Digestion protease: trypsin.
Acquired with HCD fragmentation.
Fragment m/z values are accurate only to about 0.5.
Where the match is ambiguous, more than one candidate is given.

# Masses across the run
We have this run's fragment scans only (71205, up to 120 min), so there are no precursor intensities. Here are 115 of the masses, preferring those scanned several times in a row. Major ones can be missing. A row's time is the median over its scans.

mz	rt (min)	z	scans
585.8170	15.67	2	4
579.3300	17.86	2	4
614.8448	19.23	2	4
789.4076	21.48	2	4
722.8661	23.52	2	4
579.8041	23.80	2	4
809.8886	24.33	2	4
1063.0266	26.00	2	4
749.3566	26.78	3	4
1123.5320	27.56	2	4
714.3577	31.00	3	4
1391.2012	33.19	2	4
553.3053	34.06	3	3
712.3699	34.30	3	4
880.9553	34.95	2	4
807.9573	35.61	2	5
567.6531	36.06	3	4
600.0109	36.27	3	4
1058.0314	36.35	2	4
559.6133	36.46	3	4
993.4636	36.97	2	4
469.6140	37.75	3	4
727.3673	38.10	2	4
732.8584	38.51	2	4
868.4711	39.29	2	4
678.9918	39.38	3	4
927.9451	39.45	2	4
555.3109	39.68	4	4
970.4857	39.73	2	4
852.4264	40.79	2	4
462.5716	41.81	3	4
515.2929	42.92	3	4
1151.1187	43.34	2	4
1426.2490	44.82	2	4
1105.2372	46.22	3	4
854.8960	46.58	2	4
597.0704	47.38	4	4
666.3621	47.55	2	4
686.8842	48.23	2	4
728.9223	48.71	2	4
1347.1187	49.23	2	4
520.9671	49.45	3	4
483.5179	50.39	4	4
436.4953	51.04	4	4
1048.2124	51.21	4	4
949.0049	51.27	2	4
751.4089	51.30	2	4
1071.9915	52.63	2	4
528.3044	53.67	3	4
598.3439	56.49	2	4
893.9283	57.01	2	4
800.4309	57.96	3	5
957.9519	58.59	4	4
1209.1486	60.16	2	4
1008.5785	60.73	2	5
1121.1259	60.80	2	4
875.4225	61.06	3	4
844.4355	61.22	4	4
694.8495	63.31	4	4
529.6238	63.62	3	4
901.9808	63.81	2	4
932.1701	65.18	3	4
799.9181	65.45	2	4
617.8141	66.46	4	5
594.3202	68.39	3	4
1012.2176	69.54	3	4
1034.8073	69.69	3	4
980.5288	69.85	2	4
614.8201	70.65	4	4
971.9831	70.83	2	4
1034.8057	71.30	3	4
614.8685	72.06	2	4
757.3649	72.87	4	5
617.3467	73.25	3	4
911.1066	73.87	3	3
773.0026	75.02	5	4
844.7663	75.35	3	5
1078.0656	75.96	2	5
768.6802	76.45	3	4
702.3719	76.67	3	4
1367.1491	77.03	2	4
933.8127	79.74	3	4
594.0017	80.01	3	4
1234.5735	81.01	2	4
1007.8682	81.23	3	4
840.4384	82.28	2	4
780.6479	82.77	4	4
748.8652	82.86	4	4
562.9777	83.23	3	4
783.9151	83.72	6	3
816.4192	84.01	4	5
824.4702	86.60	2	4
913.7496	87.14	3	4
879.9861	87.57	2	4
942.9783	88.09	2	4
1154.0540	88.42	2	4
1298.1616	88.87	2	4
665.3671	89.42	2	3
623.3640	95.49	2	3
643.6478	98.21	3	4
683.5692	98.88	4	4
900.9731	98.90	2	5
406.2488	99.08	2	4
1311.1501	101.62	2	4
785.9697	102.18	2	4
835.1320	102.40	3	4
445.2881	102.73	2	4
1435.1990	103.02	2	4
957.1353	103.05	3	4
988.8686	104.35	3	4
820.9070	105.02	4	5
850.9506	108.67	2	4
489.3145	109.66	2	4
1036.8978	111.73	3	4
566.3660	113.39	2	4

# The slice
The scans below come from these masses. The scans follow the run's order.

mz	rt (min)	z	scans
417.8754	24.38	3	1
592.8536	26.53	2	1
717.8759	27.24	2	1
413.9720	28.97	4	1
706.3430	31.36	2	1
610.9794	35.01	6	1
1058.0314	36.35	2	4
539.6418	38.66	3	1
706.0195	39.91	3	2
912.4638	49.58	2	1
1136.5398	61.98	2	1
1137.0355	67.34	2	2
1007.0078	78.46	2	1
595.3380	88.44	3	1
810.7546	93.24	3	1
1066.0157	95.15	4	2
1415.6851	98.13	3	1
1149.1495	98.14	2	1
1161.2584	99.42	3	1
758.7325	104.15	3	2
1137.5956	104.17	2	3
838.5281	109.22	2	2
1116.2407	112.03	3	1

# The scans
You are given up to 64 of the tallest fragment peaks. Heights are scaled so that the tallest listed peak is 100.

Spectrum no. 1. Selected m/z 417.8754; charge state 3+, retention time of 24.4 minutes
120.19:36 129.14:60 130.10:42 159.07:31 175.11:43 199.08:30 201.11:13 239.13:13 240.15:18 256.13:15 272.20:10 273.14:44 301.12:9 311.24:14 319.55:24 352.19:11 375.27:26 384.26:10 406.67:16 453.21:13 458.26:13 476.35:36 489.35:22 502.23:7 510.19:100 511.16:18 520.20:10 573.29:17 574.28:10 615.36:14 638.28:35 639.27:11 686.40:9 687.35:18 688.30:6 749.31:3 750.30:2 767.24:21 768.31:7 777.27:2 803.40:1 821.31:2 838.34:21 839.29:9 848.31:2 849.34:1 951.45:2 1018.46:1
Ions assigned:
- Imm-W, 159.07
- y(1), 175.11
- y(2)-H2O, 272.20
- a(2), 273.14
- b(2), 301.12
- y(5)^2+, 319.55
- y(6)-H2O^2+, 375.27
- y(6)^2+, 384.26
- y(3), 453.21
- y(8)^2+, 476.35
- y(4), 510.19
- y(4) isotope, 511.16
- y(5), 638.28
- y(5) isotope, 639.27
- y(6)-H2O, 749.31
- y(6), 767.24
- y(6) isotope, 768.31
- y(7)-NH3, 821.31
- y(7), 838.34
- y(7) isotope, 839.29
- y(8), 951.45
Interpretation: NWLAEKGYDR
Conf.: 0.99
Next best: n/a

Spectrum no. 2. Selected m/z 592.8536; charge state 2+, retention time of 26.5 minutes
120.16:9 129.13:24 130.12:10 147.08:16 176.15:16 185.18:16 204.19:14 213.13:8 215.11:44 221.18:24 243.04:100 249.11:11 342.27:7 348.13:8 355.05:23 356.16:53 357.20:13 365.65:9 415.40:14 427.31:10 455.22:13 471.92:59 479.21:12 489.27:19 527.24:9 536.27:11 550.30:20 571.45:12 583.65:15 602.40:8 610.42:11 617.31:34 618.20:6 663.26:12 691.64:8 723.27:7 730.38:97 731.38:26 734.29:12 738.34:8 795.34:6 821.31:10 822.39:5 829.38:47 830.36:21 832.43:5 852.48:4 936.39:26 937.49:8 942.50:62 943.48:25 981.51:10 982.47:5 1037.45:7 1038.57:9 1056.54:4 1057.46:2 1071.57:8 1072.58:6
Ions assigned:
- y(1)-H2O, 129.13
- y(1), 147.08
- y(2), 204.19
- a(2), 215.11
- b(2), 243.04
- b(3), 356.16
- b(3) isotope, 357.20
- y(6)^2+, 365.65
- y(7)^2+, 415.40
- b(4), 455.22
- y(8)^2+, 471.92
- y(4), 489.27
- y(9)^2+, 536.27
- b(5)-H2O, 550.30
- parent-H2O^2+, 583.65
- y(5), 617.31
- y(5) isotope, 618.20
- y(6), 730.38
- y(6) isotope, 731.38
- y(7), 829.38
- y(7) isotope, 830.36
- b(7), 852.48
- y(8), 942.50
- y(8) isotope, 943.48
- b(8), 981.51
- b(8) isotope, 982.47
- b(9), 1038.57
- y(9), 1071.57
- y(9) isotope, 1072.58
Interpretation: LELVIQREGK
Conf.: 0.99
Next best: n/a

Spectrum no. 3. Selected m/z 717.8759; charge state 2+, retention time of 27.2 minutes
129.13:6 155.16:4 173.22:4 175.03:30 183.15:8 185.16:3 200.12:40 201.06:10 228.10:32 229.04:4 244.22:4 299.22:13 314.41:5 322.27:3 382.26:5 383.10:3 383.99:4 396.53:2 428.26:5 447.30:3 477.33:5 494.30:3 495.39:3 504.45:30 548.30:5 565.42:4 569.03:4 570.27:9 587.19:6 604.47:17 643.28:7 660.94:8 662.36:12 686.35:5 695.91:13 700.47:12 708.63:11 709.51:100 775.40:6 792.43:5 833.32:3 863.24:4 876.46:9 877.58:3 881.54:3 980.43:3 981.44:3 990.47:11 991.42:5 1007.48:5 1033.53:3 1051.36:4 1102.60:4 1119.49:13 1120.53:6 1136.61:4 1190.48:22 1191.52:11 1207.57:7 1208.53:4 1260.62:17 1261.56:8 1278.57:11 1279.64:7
Ions assigned:
- y(1), 175.03
- a(2), 200.12
- b(2), 228.10
- b(3), 299.22
- b(4), 428.26
- y(7)^2+, 447.30
- y(3)-NH3, 477.33
- y(3), 494.30
- y(8)^2+, 504.45
- y(4)-NH3, 548.30
- y(4), 565.42
- y(10)^2+, 604.47
- b(6), 643.28
- y(11)^2+, 660.94
- y(5)-NH3, 662.36
- parent-H2O^2+, 708.63
- y(6)-NH3, 775.40
- y(6), 792.43
- y(7)-NH3, 876.46
- y(7)-NH3 isotope, 877.58
- y(8)-NH3, 990.47
- y(8)-NH3 isotope, 991.42
- y(8), 1007.48
- y(9)-NH3, 1119.49
- y(9)-NH3 isotope, 1120.53
- y(9), 1136.61
- y(10)-NH3, 1190.48
- y(10)-NH3 isotope, 1191.52
- y(10), 1207.57
- y(10) isotope, 1208.53
- b(11), 1260.62
- b(11) isotope, 1261.56
Interpretation: NLAENTLNAYRR
Conf.: 0.99
Next best: n/a

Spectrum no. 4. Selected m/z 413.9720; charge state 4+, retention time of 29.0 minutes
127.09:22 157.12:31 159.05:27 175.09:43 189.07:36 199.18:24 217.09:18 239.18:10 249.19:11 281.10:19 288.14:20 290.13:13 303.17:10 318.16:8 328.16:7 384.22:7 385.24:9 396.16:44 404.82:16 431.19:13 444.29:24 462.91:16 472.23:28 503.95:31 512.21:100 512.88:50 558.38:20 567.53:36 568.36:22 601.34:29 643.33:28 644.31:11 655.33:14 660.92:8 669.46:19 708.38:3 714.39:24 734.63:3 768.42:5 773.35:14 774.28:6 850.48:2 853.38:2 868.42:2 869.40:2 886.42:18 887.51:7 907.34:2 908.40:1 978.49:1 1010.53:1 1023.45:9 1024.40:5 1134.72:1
Ions assigned:
- a(2) or y(1)-H2O, 157.12
- Imm-W, 159.05
- y(1), 175.09
- a(3), 288.14
- y(2), 303.17
- b(6)^2+, 384.22
- y(3), 431.19
- y(8)^2+, 512.21
- y(9)-H2O^2+, 567.53
- y(10)^2+, 669.46
- y(6), 773.35
- y(6) isotope, 774.28
- y(7)-H2O, 868.42
- y(7)-NH3, 869.40
- y(7), 886.42
- y(7) isotope, 887.51
- y(8), 1023.45
- y(8) isotope, 1024.40
Interpretation: LAMWQHLENVKQR
Conf.: 0.99
Next best: n/a

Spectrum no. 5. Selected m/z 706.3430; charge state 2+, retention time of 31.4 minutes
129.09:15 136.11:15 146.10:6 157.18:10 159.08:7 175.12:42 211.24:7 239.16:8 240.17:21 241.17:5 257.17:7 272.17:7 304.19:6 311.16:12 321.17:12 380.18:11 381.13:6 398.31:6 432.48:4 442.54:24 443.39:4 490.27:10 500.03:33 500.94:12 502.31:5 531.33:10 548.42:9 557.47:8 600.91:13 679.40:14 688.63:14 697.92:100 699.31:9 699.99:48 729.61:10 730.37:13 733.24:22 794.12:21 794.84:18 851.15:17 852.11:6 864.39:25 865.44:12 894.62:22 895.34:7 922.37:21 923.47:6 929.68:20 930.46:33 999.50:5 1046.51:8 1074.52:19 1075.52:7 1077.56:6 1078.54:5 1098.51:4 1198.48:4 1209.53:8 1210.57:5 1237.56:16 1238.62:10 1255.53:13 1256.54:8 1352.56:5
Ions assigned:
- a(1), 129.09
- Imm-Y, 136.11
- y(1)-H2O, 157.18
- y(1), 175.12
- y(2)-NH3, 321.17
- b(4), 490.27
- y(4)-NH3, 531.33
- y(4), 548.42
- y(5), 679.40
- b(7), 733.24
- b(8), 864.39
- y(7), 865.44
- y(8), 922.37
- y(8) isotope, 923.47
- a(10), 1046.51
- b(10), 1074.52
- b(10) isotope, 1075.52
- y(10), 1198.48
- a(11), 1209.53
- b(11), 1237.56
- b(11) isotope, 1238.62
- y(11), 1255.53
- y(11) isotope, 1256.54
Interpretation: RGFEGGQ[+0.9840]MPLYR
Conf.: 0.98
Next best: n/a

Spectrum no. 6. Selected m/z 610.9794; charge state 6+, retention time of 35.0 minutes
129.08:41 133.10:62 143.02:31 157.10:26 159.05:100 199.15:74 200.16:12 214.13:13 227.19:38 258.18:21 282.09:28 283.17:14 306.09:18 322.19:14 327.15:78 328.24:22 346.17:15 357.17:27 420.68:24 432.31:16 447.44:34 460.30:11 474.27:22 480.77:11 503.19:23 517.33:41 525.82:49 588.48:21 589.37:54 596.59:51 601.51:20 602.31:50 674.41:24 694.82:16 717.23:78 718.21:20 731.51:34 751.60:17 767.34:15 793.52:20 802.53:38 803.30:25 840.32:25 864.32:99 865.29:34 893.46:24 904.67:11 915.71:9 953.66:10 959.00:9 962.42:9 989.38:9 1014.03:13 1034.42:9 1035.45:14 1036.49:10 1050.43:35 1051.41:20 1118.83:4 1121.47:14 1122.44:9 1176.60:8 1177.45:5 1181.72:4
Ions assigned: none made
Interpretation: no peptide assigned

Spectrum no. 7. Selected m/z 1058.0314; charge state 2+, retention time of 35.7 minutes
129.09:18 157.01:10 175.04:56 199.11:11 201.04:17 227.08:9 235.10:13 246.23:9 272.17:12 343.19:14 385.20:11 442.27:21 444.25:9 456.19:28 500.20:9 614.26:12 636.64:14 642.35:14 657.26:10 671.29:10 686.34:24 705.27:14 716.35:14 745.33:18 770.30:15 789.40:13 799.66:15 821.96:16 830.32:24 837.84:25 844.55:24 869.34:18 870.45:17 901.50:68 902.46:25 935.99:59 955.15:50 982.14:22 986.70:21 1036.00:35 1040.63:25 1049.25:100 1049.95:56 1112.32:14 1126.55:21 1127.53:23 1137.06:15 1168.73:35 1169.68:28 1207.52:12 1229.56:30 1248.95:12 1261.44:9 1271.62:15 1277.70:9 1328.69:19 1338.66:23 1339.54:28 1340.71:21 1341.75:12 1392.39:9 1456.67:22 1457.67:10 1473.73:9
Ions assigned:
- a(2) or y(1)-H2O, 157.01
- y(1), 175.04
- b(4), 385.20
- y(4)-NH3, 442.27
- b(5), 456.19
- a(6), 614.26
- b(6), 642.35
- y(6), 686.34
- b(7), 770.30
- y(14)^2+, 830.32
- b(8), 869.34
- y(16)^2+, 901.50
- parent-H2O^2+, 1049.25
- parent-NH3^2+, 1049.95
- b(10), 1112.32
- y(11)-NH3, 1229.56
- y(12)-NH3, 1328.69
- y(13)-NH3, 1456.67
- y(13)-NH3 isotope, 1457.67
- y(13), 1473.73
Interpretation: IAEAAWQVNESTENIGARR
Conf.: 0.99
Next best: n/a

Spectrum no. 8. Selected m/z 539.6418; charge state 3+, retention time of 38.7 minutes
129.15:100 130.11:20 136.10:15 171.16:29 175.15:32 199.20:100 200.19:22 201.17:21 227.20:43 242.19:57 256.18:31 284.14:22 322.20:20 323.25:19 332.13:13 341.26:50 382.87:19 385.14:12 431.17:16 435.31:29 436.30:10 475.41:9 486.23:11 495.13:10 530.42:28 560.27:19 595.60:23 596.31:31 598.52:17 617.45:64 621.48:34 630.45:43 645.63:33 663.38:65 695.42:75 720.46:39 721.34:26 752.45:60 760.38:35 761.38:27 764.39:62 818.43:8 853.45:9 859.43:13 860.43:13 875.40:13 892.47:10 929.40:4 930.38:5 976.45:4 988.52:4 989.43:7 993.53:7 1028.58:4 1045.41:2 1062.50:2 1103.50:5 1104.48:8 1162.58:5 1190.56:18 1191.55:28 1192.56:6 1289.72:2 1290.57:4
Ions assigned:
- b(3)^2+, 171.16
- y(1), 175.15
- b(2), 242.19
- y(2), 322.20
- y(8)^3+ or y(5)^2+, 332.13
- b(3), 341.26
- y(6)^2+, 382.87
- y(3), 435.31
- y(3) isotope, 436.30
- y(5), 663.38
- y(13)^2+, 752.45
- y(6), 764.39
- b(8), 853.45
- y(7), 892.47
- y(8)-NH3, 976.45
- y(10)-NH3, 1162.58
Interpretation: LKVPGETQTGK[+43.0058]LFR
Conf.: 0.90
Next best: n/a

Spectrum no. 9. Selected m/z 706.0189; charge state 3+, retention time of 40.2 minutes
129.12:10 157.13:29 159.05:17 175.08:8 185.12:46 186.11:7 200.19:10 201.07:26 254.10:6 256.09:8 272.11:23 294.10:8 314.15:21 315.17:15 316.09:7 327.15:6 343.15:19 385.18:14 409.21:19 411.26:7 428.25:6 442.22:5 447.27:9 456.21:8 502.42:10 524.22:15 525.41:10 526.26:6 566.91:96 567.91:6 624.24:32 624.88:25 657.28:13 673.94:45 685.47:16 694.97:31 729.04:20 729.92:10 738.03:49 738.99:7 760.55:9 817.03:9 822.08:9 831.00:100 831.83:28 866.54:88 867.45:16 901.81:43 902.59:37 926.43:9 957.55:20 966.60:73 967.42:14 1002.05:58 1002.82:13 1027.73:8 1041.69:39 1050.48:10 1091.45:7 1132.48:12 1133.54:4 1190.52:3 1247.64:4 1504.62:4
Against scan 7, the neutral mass is about 0.99 Da heavier. The peaks in common include scan 7's b(4), b(5), y(1) and y(16)^2+.
Ions assigned:
- a(2) or y(1)-H2O, 157.13
- Imm-W, 159.05
- y(1), 175.08
- b(2), 185.12
- b(3), 314.15
- b(4), 385.18
- a(5), 428.25
- y(4)-NH3, 442.22
- b(5), 456.21
- y(9)^2+, 502.42
- y(10)^2+, 566.91
- y(11)^2+, 624.24
- y(12)^2+, 673.94
- y(13)-H2O^2+, 729.04
- y(13)^2+, 738.03
- y(14)-H2O^2+, 822.08
- y(14)^2+, 831.00
- y(15)^2+, 866.54
- y(16)^2+, 901.81
- y(17)-H2O^2+, 957.55
- y(17)^2+, 966.60
- y(18)^2+, 1002.05
- y(10), 1132.48
- y(10) isotope, 1133.54
- y(11), 1247.64
Interpretation: IAEAAWQVN[+0.9840]ESTENIGARR
Conf.: 0.90
Next best: IAEAAWQVNESTEN[+0.9840]IGARR 0.05
Localization is not certain.

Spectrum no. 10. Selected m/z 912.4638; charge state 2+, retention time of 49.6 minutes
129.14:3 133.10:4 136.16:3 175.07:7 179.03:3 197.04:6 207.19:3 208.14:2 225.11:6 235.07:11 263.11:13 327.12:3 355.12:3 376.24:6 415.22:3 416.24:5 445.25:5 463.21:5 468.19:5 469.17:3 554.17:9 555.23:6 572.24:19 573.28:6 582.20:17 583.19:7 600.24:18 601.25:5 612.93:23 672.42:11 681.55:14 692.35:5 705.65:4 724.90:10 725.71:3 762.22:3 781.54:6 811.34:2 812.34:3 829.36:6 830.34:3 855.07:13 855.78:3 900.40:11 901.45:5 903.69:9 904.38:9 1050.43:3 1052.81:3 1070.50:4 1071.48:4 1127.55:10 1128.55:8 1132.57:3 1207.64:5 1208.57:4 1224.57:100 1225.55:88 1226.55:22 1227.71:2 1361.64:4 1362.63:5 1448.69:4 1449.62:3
Ions assigned:
- y(1), 175.07
- a(2), 235.07
- b(2), 263.11
- b(3), 376.24
- y(3), 416.24
- b(4)-H2O, 445.25
- b(4), 463.21
- a(5), 572.24
- b(5)-H2O, 582.20
- b(5), 600.24
- b(5) isotope, 601.25
- y(11)^2+, 612.93
- y(12)-H2O^2+, 672.42
- y(12)^2+, 681.55
- y(5), 692.35
- y(13)^2+, 724.90
- y(14)^2+, 781.54
- y(6)-NH3, 812.34
- y(6), 829.36
- y(6) isotope, 830.34
- y(15)^2+, 855.07
- y(7), 900.40
- y(7) isotope, 901.45
- parent-H2O^2+, 903.69
- parent-NH3^2+, 904.38
- y(9), 1070.50
- y(10), 1127.55
- y(10) isotope, 1128.55
- b(11), 1132.57
- y(11)-NH3, 1207.64
- y(11)-NH3 isotope, 1208.57
- y(11), 1224.57
- y(11) isotope, 1225.55
- y(12), 1361.64
- y(13), 1448.69
- y(13) isotope, 1449.62
Interpretation: DFLSHPGGIAHFEQLR
Conf.: 0.99
Next best: n/a

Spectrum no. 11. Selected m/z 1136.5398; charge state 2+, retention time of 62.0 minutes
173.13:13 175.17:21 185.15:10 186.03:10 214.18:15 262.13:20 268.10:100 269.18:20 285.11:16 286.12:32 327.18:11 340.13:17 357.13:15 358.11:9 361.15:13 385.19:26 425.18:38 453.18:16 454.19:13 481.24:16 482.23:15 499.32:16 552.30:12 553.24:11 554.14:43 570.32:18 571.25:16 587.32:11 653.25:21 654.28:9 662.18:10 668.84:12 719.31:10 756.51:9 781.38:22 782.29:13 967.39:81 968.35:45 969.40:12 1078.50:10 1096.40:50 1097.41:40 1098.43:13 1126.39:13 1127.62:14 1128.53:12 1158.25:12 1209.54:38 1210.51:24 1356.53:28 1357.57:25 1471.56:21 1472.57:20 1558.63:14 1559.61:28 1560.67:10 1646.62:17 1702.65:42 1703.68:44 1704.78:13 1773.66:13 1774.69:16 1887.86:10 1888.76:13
Ions assigned:
- b(2), 173.13
- y(1), 175.17
- y(2), 262.13
- b(3)-H2O, 268.10
- b(3), 286.12
- a(4), 357.13
- b(4), 385.19
- y(3), 425.18
- b(5)-H2O, 481.24
- b(5), 499.32
- b(6)-H2O, 552.30
- y(4), 554.14
- b(6), 570.32
- y(5), 653.25
- y(5) isotope, 654.28
- y(6), 781.38
- y(6) isotope, 782.29
- y(8), 967.39
- y(8) isotope, 968.35
- y(9)-H2O, 1078.50
- y(9), 1096.40
- y(9) isotope, 1097.41
- parent-H2O^2+, 1127.62
- y(10), 1209.54
- y(10) isotope, 1210.51
- y(11), 1356.53
- y(11) isotope, 1357.57
- y(12), 1471.56
- y(12) isotope, 1472.57
- y(13), 1558.63
- y(15), 1702.65
- y(15) isotope, 1703.68
- y(16), 1773.66
- y(16) isotope, 1774.69
- y(17), 1887.86
- y(17) isotope, 1888.76
Interpretation: ATIVNAGSSDFLEGEQVEYSR
Conf.: 0.99
Next best: n/a

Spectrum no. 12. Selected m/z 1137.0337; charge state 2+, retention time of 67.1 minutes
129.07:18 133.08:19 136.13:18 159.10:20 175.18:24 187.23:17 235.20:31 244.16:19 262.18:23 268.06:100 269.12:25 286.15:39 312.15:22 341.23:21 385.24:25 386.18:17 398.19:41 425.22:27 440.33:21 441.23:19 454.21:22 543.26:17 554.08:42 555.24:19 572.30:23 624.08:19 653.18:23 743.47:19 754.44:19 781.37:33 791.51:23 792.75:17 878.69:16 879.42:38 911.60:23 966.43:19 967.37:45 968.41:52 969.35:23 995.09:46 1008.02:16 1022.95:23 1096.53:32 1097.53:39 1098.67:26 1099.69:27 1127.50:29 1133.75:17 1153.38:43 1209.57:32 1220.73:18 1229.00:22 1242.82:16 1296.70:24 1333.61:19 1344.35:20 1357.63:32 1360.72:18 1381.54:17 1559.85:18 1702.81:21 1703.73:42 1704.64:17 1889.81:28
Ions assigned:
- Imm-Y, 136.13
- y(1), 175.18
- y(2)-H2O, 244.16
- y(2), 262.18
- b(3), 286.15
- b(4), 385.24
- y(3), 425.22
- y(4), 554.08
- y(4) isotope, 555.24
- y(5), 653.18
- y(7), 911.60
- y(8), 968.41
- y(8) isotope, 969.35
- y(9), 1097.53
- y(9) isotope, 1098.67
- y(11), 1357.63
- y(13), 1559.85
- b(17)-NH3, 1702.81
- y(15), 1703.73
- y(15) isotope, 1704.64
Interpretation: ATIVNAGSSDFLEGEQ[+0.9840]VEYSR
Conf.: 0.45
Next best: ATIVN[+0.9840]AGSSDFLEGEQVEYSR 0.15
Localization is not certain.

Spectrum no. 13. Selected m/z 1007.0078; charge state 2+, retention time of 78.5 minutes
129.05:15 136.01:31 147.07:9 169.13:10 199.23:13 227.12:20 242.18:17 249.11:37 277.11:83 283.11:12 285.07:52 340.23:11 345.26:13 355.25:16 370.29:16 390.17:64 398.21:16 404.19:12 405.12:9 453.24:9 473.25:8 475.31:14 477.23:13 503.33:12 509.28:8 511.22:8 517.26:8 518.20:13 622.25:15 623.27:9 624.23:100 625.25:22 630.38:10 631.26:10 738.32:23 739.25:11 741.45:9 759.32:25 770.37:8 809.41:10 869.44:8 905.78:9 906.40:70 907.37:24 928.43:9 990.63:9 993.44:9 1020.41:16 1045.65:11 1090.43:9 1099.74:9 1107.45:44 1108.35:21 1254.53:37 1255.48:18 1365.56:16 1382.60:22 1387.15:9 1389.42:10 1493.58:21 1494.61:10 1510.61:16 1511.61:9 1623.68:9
Ions assigned:
- a(2), 249.11
- b(2), 277.11
- y(2), 285.07
- b(3), 390.17
- y(3), 398.21
- a(4), 475.31
- b(4), 503.33
- y(9)^2+, 511.22
- y(5), 624.23
- y(5) isotope, 625.25
- y(6), 738.32
- y(6) isotope, 739.25
- b(6)-H2O, 741.45
- b(6), 759.32
- y(7), 809.41
- y(8), 906.40
- y(8) isotope, 907.37
- b(8), 993.44
- y(9), 1020.41
- y(10)-NH3 or b(9)-NH3, 1090.43
- y(10), 1107.45
- y(10) isotope, 1108.35
- y(11), 1254.53
- y(11) isotope, 1255.48
- y(12)-NH3, 1365.56
- y(12), 1382.60
- y(13)-NH3, 1493.58
- y(13)-NH3 isotope, 1494.61
- y(13), 1510.61
- y(13) isotope, 1511.61
- y(14), 1623.68
Interpretation: YLLLQQFSNPANPEIHE
Conf.: 0.99
Next best: n/a

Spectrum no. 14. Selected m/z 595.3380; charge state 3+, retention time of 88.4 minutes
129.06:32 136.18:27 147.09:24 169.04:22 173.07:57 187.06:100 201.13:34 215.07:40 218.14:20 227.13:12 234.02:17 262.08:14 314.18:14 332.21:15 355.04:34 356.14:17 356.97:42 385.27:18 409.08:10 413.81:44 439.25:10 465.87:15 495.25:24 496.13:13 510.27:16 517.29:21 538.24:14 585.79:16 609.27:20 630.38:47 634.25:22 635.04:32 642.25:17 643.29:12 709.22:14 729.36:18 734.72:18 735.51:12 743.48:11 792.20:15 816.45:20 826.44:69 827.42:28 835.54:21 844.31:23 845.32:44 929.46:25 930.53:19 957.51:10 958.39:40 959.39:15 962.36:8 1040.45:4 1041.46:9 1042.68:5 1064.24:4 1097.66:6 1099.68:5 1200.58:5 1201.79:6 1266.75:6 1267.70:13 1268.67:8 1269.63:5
Ions assigned:
- y(1)-H2O, 129.06
- y(1), 147.09
- a(2), 173.07
- b(2), 201.13
- b(4)^2+, 215.07
- y(2), 218.14
- y(8)^2+, 413.81
- y(5), 517.29
- y(6), 630.38
- b(11)^2+, 634.25
- y(7), 729.36
- b(13)^2+ or y(13)^2+, 734.72
- y(8), 826.44
- b(7), 845.32
- b(8), 958.39
- b(8) isotope, 959.39
- b(11), 1267.70
- b(11) isotope, 1268.67
Interpretation: ISN[+0.9840]IREMLPVLEAVAK
Conf.: 0.80
Next best: n/a

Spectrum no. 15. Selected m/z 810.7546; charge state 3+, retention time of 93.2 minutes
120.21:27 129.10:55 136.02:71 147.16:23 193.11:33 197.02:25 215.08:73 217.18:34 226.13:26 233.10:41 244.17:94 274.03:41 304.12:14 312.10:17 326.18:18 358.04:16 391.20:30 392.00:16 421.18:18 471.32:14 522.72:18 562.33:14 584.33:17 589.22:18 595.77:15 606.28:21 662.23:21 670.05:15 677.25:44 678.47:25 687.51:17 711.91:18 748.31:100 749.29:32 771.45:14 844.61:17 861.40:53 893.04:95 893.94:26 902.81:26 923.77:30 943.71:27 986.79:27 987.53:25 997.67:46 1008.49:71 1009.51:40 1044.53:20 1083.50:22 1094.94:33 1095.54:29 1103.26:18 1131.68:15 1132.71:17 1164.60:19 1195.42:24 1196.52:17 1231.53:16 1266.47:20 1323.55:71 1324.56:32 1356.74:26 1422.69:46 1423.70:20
Ions assigned:
- y(1)-H2O, 129.10
- Imm-Y, 136.02
- y(1), 147.16
- y(2)-H2O, 226.13
- y(2), 244.17
- b(3), 274.03
- y(3), 391.20
- y(5)-NH3 or b(11)-H2O^2+, 589.22
- y(5), 606.28
- b(13)^2+, 662.23
- y(6), 677.25
- b(14)^2+, 711.91
- y(7), 748.31
- y(7) isotope, 749.29
- y(8), 861.40
- y(18)^2+, 923.77
- y(19)^2+, 997.67
- y(9), 1008.49
- y(9) isotope, 1009.51
- y(11), 1164.60
- b(11), 1195.42
- b(11) isotope, 1196.52
- b(12), 1266.47
- b(13), 1323.55
- b(13) isotope, 1324.56
- b(14), 1422.69
- b(14) isotope, 1423.70
Interpretation: SDAYFVLRDGAAGVFLAANTFPK
Conf.: 0.99
Next best: n/a

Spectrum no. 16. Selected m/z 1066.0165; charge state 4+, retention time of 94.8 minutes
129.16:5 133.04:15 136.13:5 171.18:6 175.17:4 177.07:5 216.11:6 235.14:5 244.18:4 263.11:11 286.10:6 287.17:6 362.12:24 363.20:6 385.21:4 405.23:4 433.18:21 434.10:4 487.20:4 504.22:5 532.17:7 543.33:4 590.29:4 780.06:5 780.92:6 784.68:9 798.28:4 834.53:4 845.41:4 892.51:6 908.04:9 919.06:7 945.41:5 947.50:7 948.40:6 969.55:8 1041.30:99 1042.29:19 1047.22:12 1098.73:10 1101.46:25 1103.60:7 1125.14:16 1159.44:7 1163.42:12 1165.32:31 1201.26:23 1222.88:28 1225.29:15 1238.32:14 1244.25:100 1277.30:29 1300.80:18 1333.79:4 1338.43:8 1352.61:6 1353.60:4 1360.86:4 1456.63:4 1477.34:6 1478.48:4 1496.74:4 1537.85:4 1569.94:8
Ions assigned:
- Imm-Y, 136.13
- y(1), 175.17
- a(2), 235.14
- b(2), 263.11
- b(3), 362.12
- a(4), 405.23
- b(4), 433.18
- b(4) isotope, 434.10
- b(5), 532.17
- y(5), 590.29
- y(16)^2+, 919.06
- y(8), 947.50
- y(27)-H2O^3+ or y(27)-NH3^3+, 1041.30
- y(28)^3+ or y(19)-H2O^2+, 1101.46
- y(10), 1103.60
- y(29)^3+, 1125.14
- y(31)^3+, 1201.26
- y(32)^3+, 1225.29
- y(33)^3+, 1244.25
- y(34)^3+, 1277.30
- y(35)^3+, 1300.80
- y(36)^3+, 1333.79
- y(23)^2+, 1338.43
- y(25)^2+, 1477.34
- y(13), 1496.74
- y(27)^2+, 1569.94
Interpretation: FDVAVGANDAYGQYDENLVQRVPKDVFM[+15.9949]GVDELQVGMR
Conf.: 0.99
Next best: n/a

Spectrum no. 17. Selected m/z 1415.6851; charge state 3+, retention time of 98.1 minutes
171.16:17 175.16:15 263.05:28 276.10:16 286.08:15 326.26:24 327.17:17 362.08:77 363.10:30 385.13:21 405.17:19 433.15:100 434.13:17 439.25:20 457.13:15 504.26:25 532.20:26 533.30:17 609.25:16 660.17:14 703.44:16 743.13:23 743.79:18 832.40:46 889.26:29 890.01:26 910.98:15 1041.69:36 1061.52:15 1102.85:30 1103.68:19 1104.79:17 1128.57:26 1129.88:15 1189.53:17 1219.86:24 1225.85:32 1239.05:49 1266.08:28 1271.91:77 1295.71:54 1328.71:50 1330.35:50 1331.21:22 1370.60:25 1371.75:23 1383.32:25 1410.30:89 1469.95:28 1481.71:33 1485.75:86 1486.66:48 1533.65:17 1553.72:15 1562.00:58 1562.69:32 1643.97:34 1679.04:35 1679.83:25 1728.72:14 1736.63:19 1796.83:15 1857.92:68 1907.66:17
Relative to scan 16, the neutral mass is about 16.00 Da lighter. Recurring here: scan 16's b(2), b(3), b(4), b(5) and y(1). Shifted by that mass, divided by the ion's charge: that scan's y(16)^2+ to 910.98, y(23)^2+ to 1330.35, y(27)^2+ to 1562.00, y(34)^3+ to 1271.91, y(35)^3+ to 1295.71.
Ions assigned:
- y(1), 175.16
- b(2), 263.05
- b(3), 362.08
- y(3), 363.10
- a(4), 405.17
- b(4), 433.15
- b(4) isotope, 434.13
- a(5), 504.26
- b(5), 532.20
- b(7), 660.17
- y(6), 703.44
- y(7), 832.40
- b(9), 889.26
- y(16)^2+, 910.98
- y(27)^3+, 1041.69
- y(19)^2+, 1102.85
- y(22)^2+, 1266.08
- y(34)^3+, 1271.91
- y(35)^3+, 1295.71
- y(36)^3+, 1328.71
- y(23)^2+, 1330.35
- b(25)^2+, 1383.32
- y(26)^2+, 1533.65
- y(27)^2+, 1562.00
- b(28)-H2O^2+, 1562.69
- y(29)^2+, 1679.04
- y(30)^2+, 1736.63
Interpretation: FDVAVGANDAYGQYDENLVQRVPKDVFMGVDELQVGMR
Conf.: 0.99
Next best: n/a

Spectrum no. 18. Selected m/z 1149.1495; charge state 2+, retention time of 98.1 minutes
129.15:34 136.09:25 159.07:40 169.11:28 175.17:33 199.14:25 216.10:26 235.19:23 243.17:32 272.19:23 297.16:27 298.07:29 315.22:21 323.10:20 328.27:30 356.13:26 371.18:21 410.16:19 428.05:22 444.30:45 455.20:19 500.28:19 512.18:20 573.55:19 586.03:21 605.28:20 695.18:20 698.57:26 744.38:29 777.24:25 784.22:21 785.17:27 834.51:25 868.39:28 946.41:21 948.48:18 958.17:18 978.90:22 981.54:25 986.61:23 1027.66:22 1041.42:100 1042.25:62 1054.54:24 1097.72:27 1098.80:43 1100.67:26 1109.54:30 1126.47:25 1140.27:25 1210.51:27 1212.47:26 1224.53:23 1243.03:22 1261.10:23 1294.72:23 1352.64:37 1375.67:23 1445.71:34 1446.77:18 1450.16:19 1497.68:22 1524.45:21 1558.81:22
Ions assigned:
- b(2), 129.15
- Imm-Y, 136.09
- b(3), 243.17
- a(4), 328.27
- b(4), 356.13
- y(4), 444.30
- b(5), 455.20
- b(9)-H2O, 834.51
- y(9), 1054.54
- a(11), 1100.67
- parent-H2O^2+, 1140.27
- y(12), 1445.71
- y(12) isotope, 1446.77
- y(13), 1558.81
Interpretation: GANLVNGLLYIDLERVIPEAK
Conf.: 0.90
Next best: n/a

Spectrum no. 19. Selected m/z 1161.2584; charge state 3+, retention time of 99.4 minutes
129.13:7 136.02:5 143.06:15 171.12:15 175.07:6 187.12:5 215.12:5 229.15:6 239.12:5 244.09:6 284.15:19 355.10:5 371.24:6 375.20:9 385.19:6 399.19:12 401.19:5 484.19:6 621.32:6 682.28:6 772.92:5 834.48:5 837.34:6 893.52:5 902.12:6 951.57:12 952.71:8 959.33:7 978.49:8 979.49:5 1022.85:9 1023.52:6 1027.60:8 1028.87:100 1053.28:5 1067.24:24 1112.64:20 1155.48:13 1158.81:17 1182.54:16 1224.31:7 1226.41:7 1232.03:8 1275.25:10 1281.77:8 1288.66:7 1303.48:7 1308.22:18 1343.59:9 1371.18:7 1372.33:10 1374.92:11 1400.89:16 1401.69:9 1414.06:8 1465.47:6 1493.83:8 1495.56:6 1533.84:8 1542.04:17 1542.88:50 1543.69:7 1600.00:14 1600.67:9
Ions assigned:
- y(1)-H2O, 129.13
- Imm-Y, 136.02
- a(2), 143.06
- b(2), 171.12
- b(3), 284.15
- a(4), 371.24
- b(4), 399.19
- y(5), 621.32
- b(7), 682.28
- y(15)^2+, 834.48
- y(9), 978.49
- y(9) isotope, 979.49
- b(19)-H2O^2+, 1027.60
- y(28)^3+, 1028.87
- y(29)^3+, 1067.24
- b(31)^3+, 1112.64
- parent-H2O^3+, 1155.48
- y(11), 1182.54
- y(22)^2+, 1226.41
- y(12), 1281.77
- y(25)^2+, 1400.89
- y(26)^2+, 1465.47
- y(27)^2+, 1493.83
- y(28)^2+, 1542.04
- y(29)^2+, 1600.00
Interpretation: GLIDPGESVYEAANRELKEEVGFGANDLTFLK
Conf.: 0.90
Next best: n/a

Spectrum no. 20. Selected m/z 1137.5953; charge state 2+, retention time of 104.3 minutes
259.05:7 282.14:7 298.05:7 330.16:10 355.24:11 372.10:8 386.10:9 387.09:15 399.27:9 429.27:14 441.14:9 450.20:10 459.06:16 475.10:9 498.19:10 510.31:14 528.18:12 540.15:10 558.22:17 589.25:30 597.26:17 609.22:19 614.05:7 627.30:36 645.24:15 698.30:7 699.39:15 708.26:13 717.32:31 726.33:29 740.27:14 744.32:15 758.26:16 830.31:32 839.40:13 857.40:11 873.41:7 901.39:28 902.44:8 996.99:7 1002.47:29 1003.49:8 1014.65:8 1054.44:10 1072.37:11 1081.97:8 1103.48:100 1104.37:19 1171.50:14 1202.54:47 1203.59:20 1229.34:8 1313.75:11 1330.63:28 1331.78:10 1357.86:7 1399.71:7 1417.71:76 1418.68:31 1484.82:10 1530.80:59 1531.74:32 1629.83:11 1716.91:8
Ions assigned:
- y(2)-NH3, 259.05
- b(3)-H2O, 282.14
- y(3)-H2O, 386.10
- y(3)-NH3, 387.09
- b(4), 429.27
- y(4), 475.10
- b(5)-H2O, 540.15
- b(5), 558.22
- y(5), 589.25
- b(6)-H2O, 627.30
- b(6), 645.24
- y(6), 717.32
- b(7)-H2O, 726.33
- b(7), 744.32
- y(7), 830.31
- b(8)-H2O, 839.40
- b(8), 857.40
- y(8), 901.39
- y(8) isotope, 902.44
- y(9), 1002.47
- y(9) isotope, 1003.49
- b(10)-H2O, 1054.44
- b(10), 1072.37
- y(10), 1103.48
- y(10) isotope, 1104.37
- b(11), 1171.50
- y(11), 1202.54
- y(11) isotope, 1203.59
- y(12), 1330.63
- y(12) isotope, 1331.78
- y(13)-H2O, 1399.71
- y(13), 1417.71
- y(13) isotope, 1418.68
- y(14), 1530.80
- y(14) isotope, 1531.74
- y(15), 1629.83
- y(16), 1716.91
Interpretation: VSLEESVLSQVTTAIQNAQEK
Conf.: 0.99
Next best: n/a

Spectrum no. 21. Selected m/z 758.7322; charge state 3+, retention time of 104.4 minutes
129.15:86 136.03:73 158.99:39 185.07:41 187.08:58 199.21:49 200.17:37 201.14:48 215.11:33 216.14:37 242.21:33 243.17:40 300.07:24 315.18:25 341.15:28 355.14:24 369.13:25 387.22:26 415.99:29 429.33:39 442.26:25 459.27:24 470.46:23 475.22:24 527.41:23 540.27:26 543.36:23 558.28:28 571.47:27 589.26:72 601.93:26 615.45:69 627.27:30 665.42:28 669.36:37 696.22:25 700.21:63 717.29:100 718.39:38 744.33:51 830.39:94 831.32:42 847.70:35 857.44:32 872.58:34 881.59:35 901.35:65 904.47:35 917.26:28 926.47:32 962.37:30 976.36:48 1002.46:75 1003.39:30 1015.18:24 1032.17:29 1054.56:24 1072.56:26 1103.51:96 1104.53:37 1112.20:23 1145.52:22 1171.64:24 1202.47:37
Same neutral mass as scan 20, at another charge and at about the same time. Shared peaks include that scan's y(4), y(5), y(6), y(7), y(8), y(9), y(10) and y(11).
Ions assigned:
- a(2), 158.99
- b(2), 187.08
- b(3), 300.07
- y(3)-NH3, 387.22
- b(4) or b(8)^2+, 429.33
- y(4), 475.22
- b(5)-H2O, 540.27
- y(10)-H2O^2+, 543.36
- b(5), 558.28
- y(5), 589.26
- y(11)^2+, 601.93
- b(6)-H2O, 627.27
- y(6), 717.29
- y(6) isotope, 718.39
- b(7), 744.33
- y(7), 830.39
- y(7) isotope, 831.32
- b(8), 857.44
- y(8), 901.35
- b(9)-H2O, 926.47
- y(9), 1002.46
- y(9) isotope, 1003.39
- b(10)-H2O, 1054.56
- b(10), 1072.56
- y(10), 1103.51
- y(10) isotope, 1104.53
- b(11), 1171.64
- y(11), 1202.47
Interpretation: VSLEESVLSQVTTAIQNAQEK
Conf.: 0.99
Next best: n/a

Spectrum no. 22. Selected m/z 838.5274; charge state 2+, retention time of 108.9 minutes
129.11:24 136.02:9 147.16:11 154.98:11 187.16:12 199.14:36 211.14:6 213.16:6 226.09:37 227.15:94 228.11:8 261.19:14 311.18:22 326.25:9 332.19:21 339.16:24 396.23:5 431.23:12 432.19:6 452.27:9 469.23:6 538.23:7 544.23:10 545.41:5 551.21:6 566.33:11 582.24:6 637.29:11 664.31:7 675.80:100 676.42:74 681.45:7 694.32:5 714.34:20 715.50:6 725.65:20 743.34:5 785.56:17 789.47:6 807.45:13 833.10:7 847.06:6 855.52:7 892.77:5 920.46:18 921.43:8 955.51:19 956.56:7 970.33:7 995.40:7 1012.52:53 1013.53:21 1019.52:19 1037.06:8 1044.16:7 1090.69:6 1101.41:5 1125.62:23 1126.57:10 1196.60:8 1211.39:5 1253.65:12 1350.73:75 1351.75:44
Ions assigned:
- y(1)-H2O, 129.11
- y(1), 147.16
- a(2), 199.14
- b(2), 227.15
- y(2), 261.19
- b(3), 326.25
- y(3), 332.19
- y(4), 431.23
- a(5), 452.27
- y(5), 544.23
- b(6), 551.21
- b(7), 664.31
- y(15)^2+, 675.80
- y(7), 714.34
- y(7) isotope, 715.50
- y(16)^2+, 725.65
- y(8), 785.56
- y(10), 955.51
- y(10) isotope, 956.56
- y(11), 1012.52
- y(11) isotope, 1013.53
- b(12), 1019.52
- y(12), 1125.62
- y(12) isotope, 1126.57
- y(13), 1196.60
- y(14), 1253.65
- y(15), 1350.73
- y(15) isotope, 1351.75
Interpretation: LLVPGALGGLAGLLVANK
Conf.: 0.99
Next best: n/a

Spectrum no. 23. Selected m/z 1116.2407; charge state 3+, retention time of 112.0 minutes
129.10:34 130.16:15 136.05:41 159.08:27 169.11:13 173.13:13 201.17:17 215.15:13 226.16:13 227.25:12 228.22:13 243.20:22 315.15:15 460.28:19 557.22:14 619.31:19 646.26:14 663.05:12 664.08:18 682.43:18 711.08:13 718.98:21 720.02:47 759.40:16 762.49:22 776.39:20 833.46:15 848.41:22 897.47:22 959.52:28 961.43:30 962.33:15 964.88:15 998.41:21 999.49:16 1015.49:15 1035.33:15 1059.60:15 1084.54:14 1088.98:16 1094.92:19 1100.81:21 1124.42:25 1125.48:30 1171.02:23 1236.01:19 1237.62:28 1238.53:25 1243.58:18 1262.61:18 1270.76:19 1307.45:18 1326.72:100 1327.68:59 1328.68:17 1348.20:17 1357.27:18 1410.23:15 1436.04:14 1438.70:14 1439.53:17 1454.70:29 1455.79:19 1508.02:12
Ions assigned:
- y(1)-H2O, 129.10
- y(3)^2+, 173.13
- b(2) or y(2)-H2O, 228.22
- y(4), 460.28
- y(5)-H2O, 557.22
- b(12)^2+, 664.08
- y(7), 759.40
- y(14)^2+, 776.39
- b(16)^2+, 848.41
- y(20)^2+, 1059.60
- b(10)-NH3, 1125.48
- y(12), 1307.45
- b(12), 1326.72
- b(12) isotope, 1327.68
- y(27)^2+, 1438.70
- y(13), 1454.70
- y(13) isotope, 1455.79
Interpretation: QVQDVSDKEISPLAAITPFDFKSASPDDVVK
Conf.: 0.90
Next best: n/a

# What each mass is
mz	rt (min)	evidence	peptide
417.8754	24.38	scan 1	NWLAEKGYDR
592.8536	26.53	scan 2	LELVIQREGK
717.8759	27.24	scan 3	NLAENTLNAYRR
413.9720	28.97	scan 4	LAMWQHLENVKQR
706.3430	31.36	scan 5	RGFEGGQ[+0.9840]MPLYR
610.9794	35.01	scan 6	unlabelled
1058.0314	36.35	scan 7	IAEAAWQVNESTENIGARR
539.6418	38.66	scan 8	LKVPGETQTGK[+43.0058]LFR
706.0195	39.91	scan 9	IAEAAWQVN[+0.9840]ESTENIGARR (site uncertain)
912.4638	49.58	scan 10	DFLSHPGGIAHFEQLR
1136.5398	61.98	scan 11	ATIVNAGSSDFLEGEQVEYSR
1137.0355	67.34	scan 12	ATIVNAGSSDFLEGEQ[+0.9840]VEYSR (only a guess)
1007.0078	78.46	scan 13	YLLLQQFSNPANPEIHE
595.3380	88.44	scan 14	ISN[+0.9840]IREMLPVLEAVAK (uncertain)
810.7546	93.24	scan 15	SDAYFVLRDGAAGVFLAANTFPK
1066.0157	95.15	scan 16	FDVAVGANDAYGQYDENLVQRVPKDVFM[+15.9949]GVDELQVGMR
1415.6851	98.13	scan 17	FDVAVGANDAYGQYDENLVQRVPKDVFMGVDELQVGMR
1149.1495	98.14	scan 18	GANLVNGLLYIDLERVIPEAK
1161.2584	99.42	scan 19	GLIDPGESVYEAANRELKEEVGFGANDLTFLK
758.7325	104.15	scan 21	VSLEESVLSQVTTAIQNAQEK
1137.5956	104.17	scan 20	VSLEESVLSQVTTAIQNAQEK
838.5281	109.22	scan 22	LLVPGALGGLAGLLVANK
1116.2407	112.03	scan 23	QVQDVSDKEISPLAAITPFDFKSASPDDVVK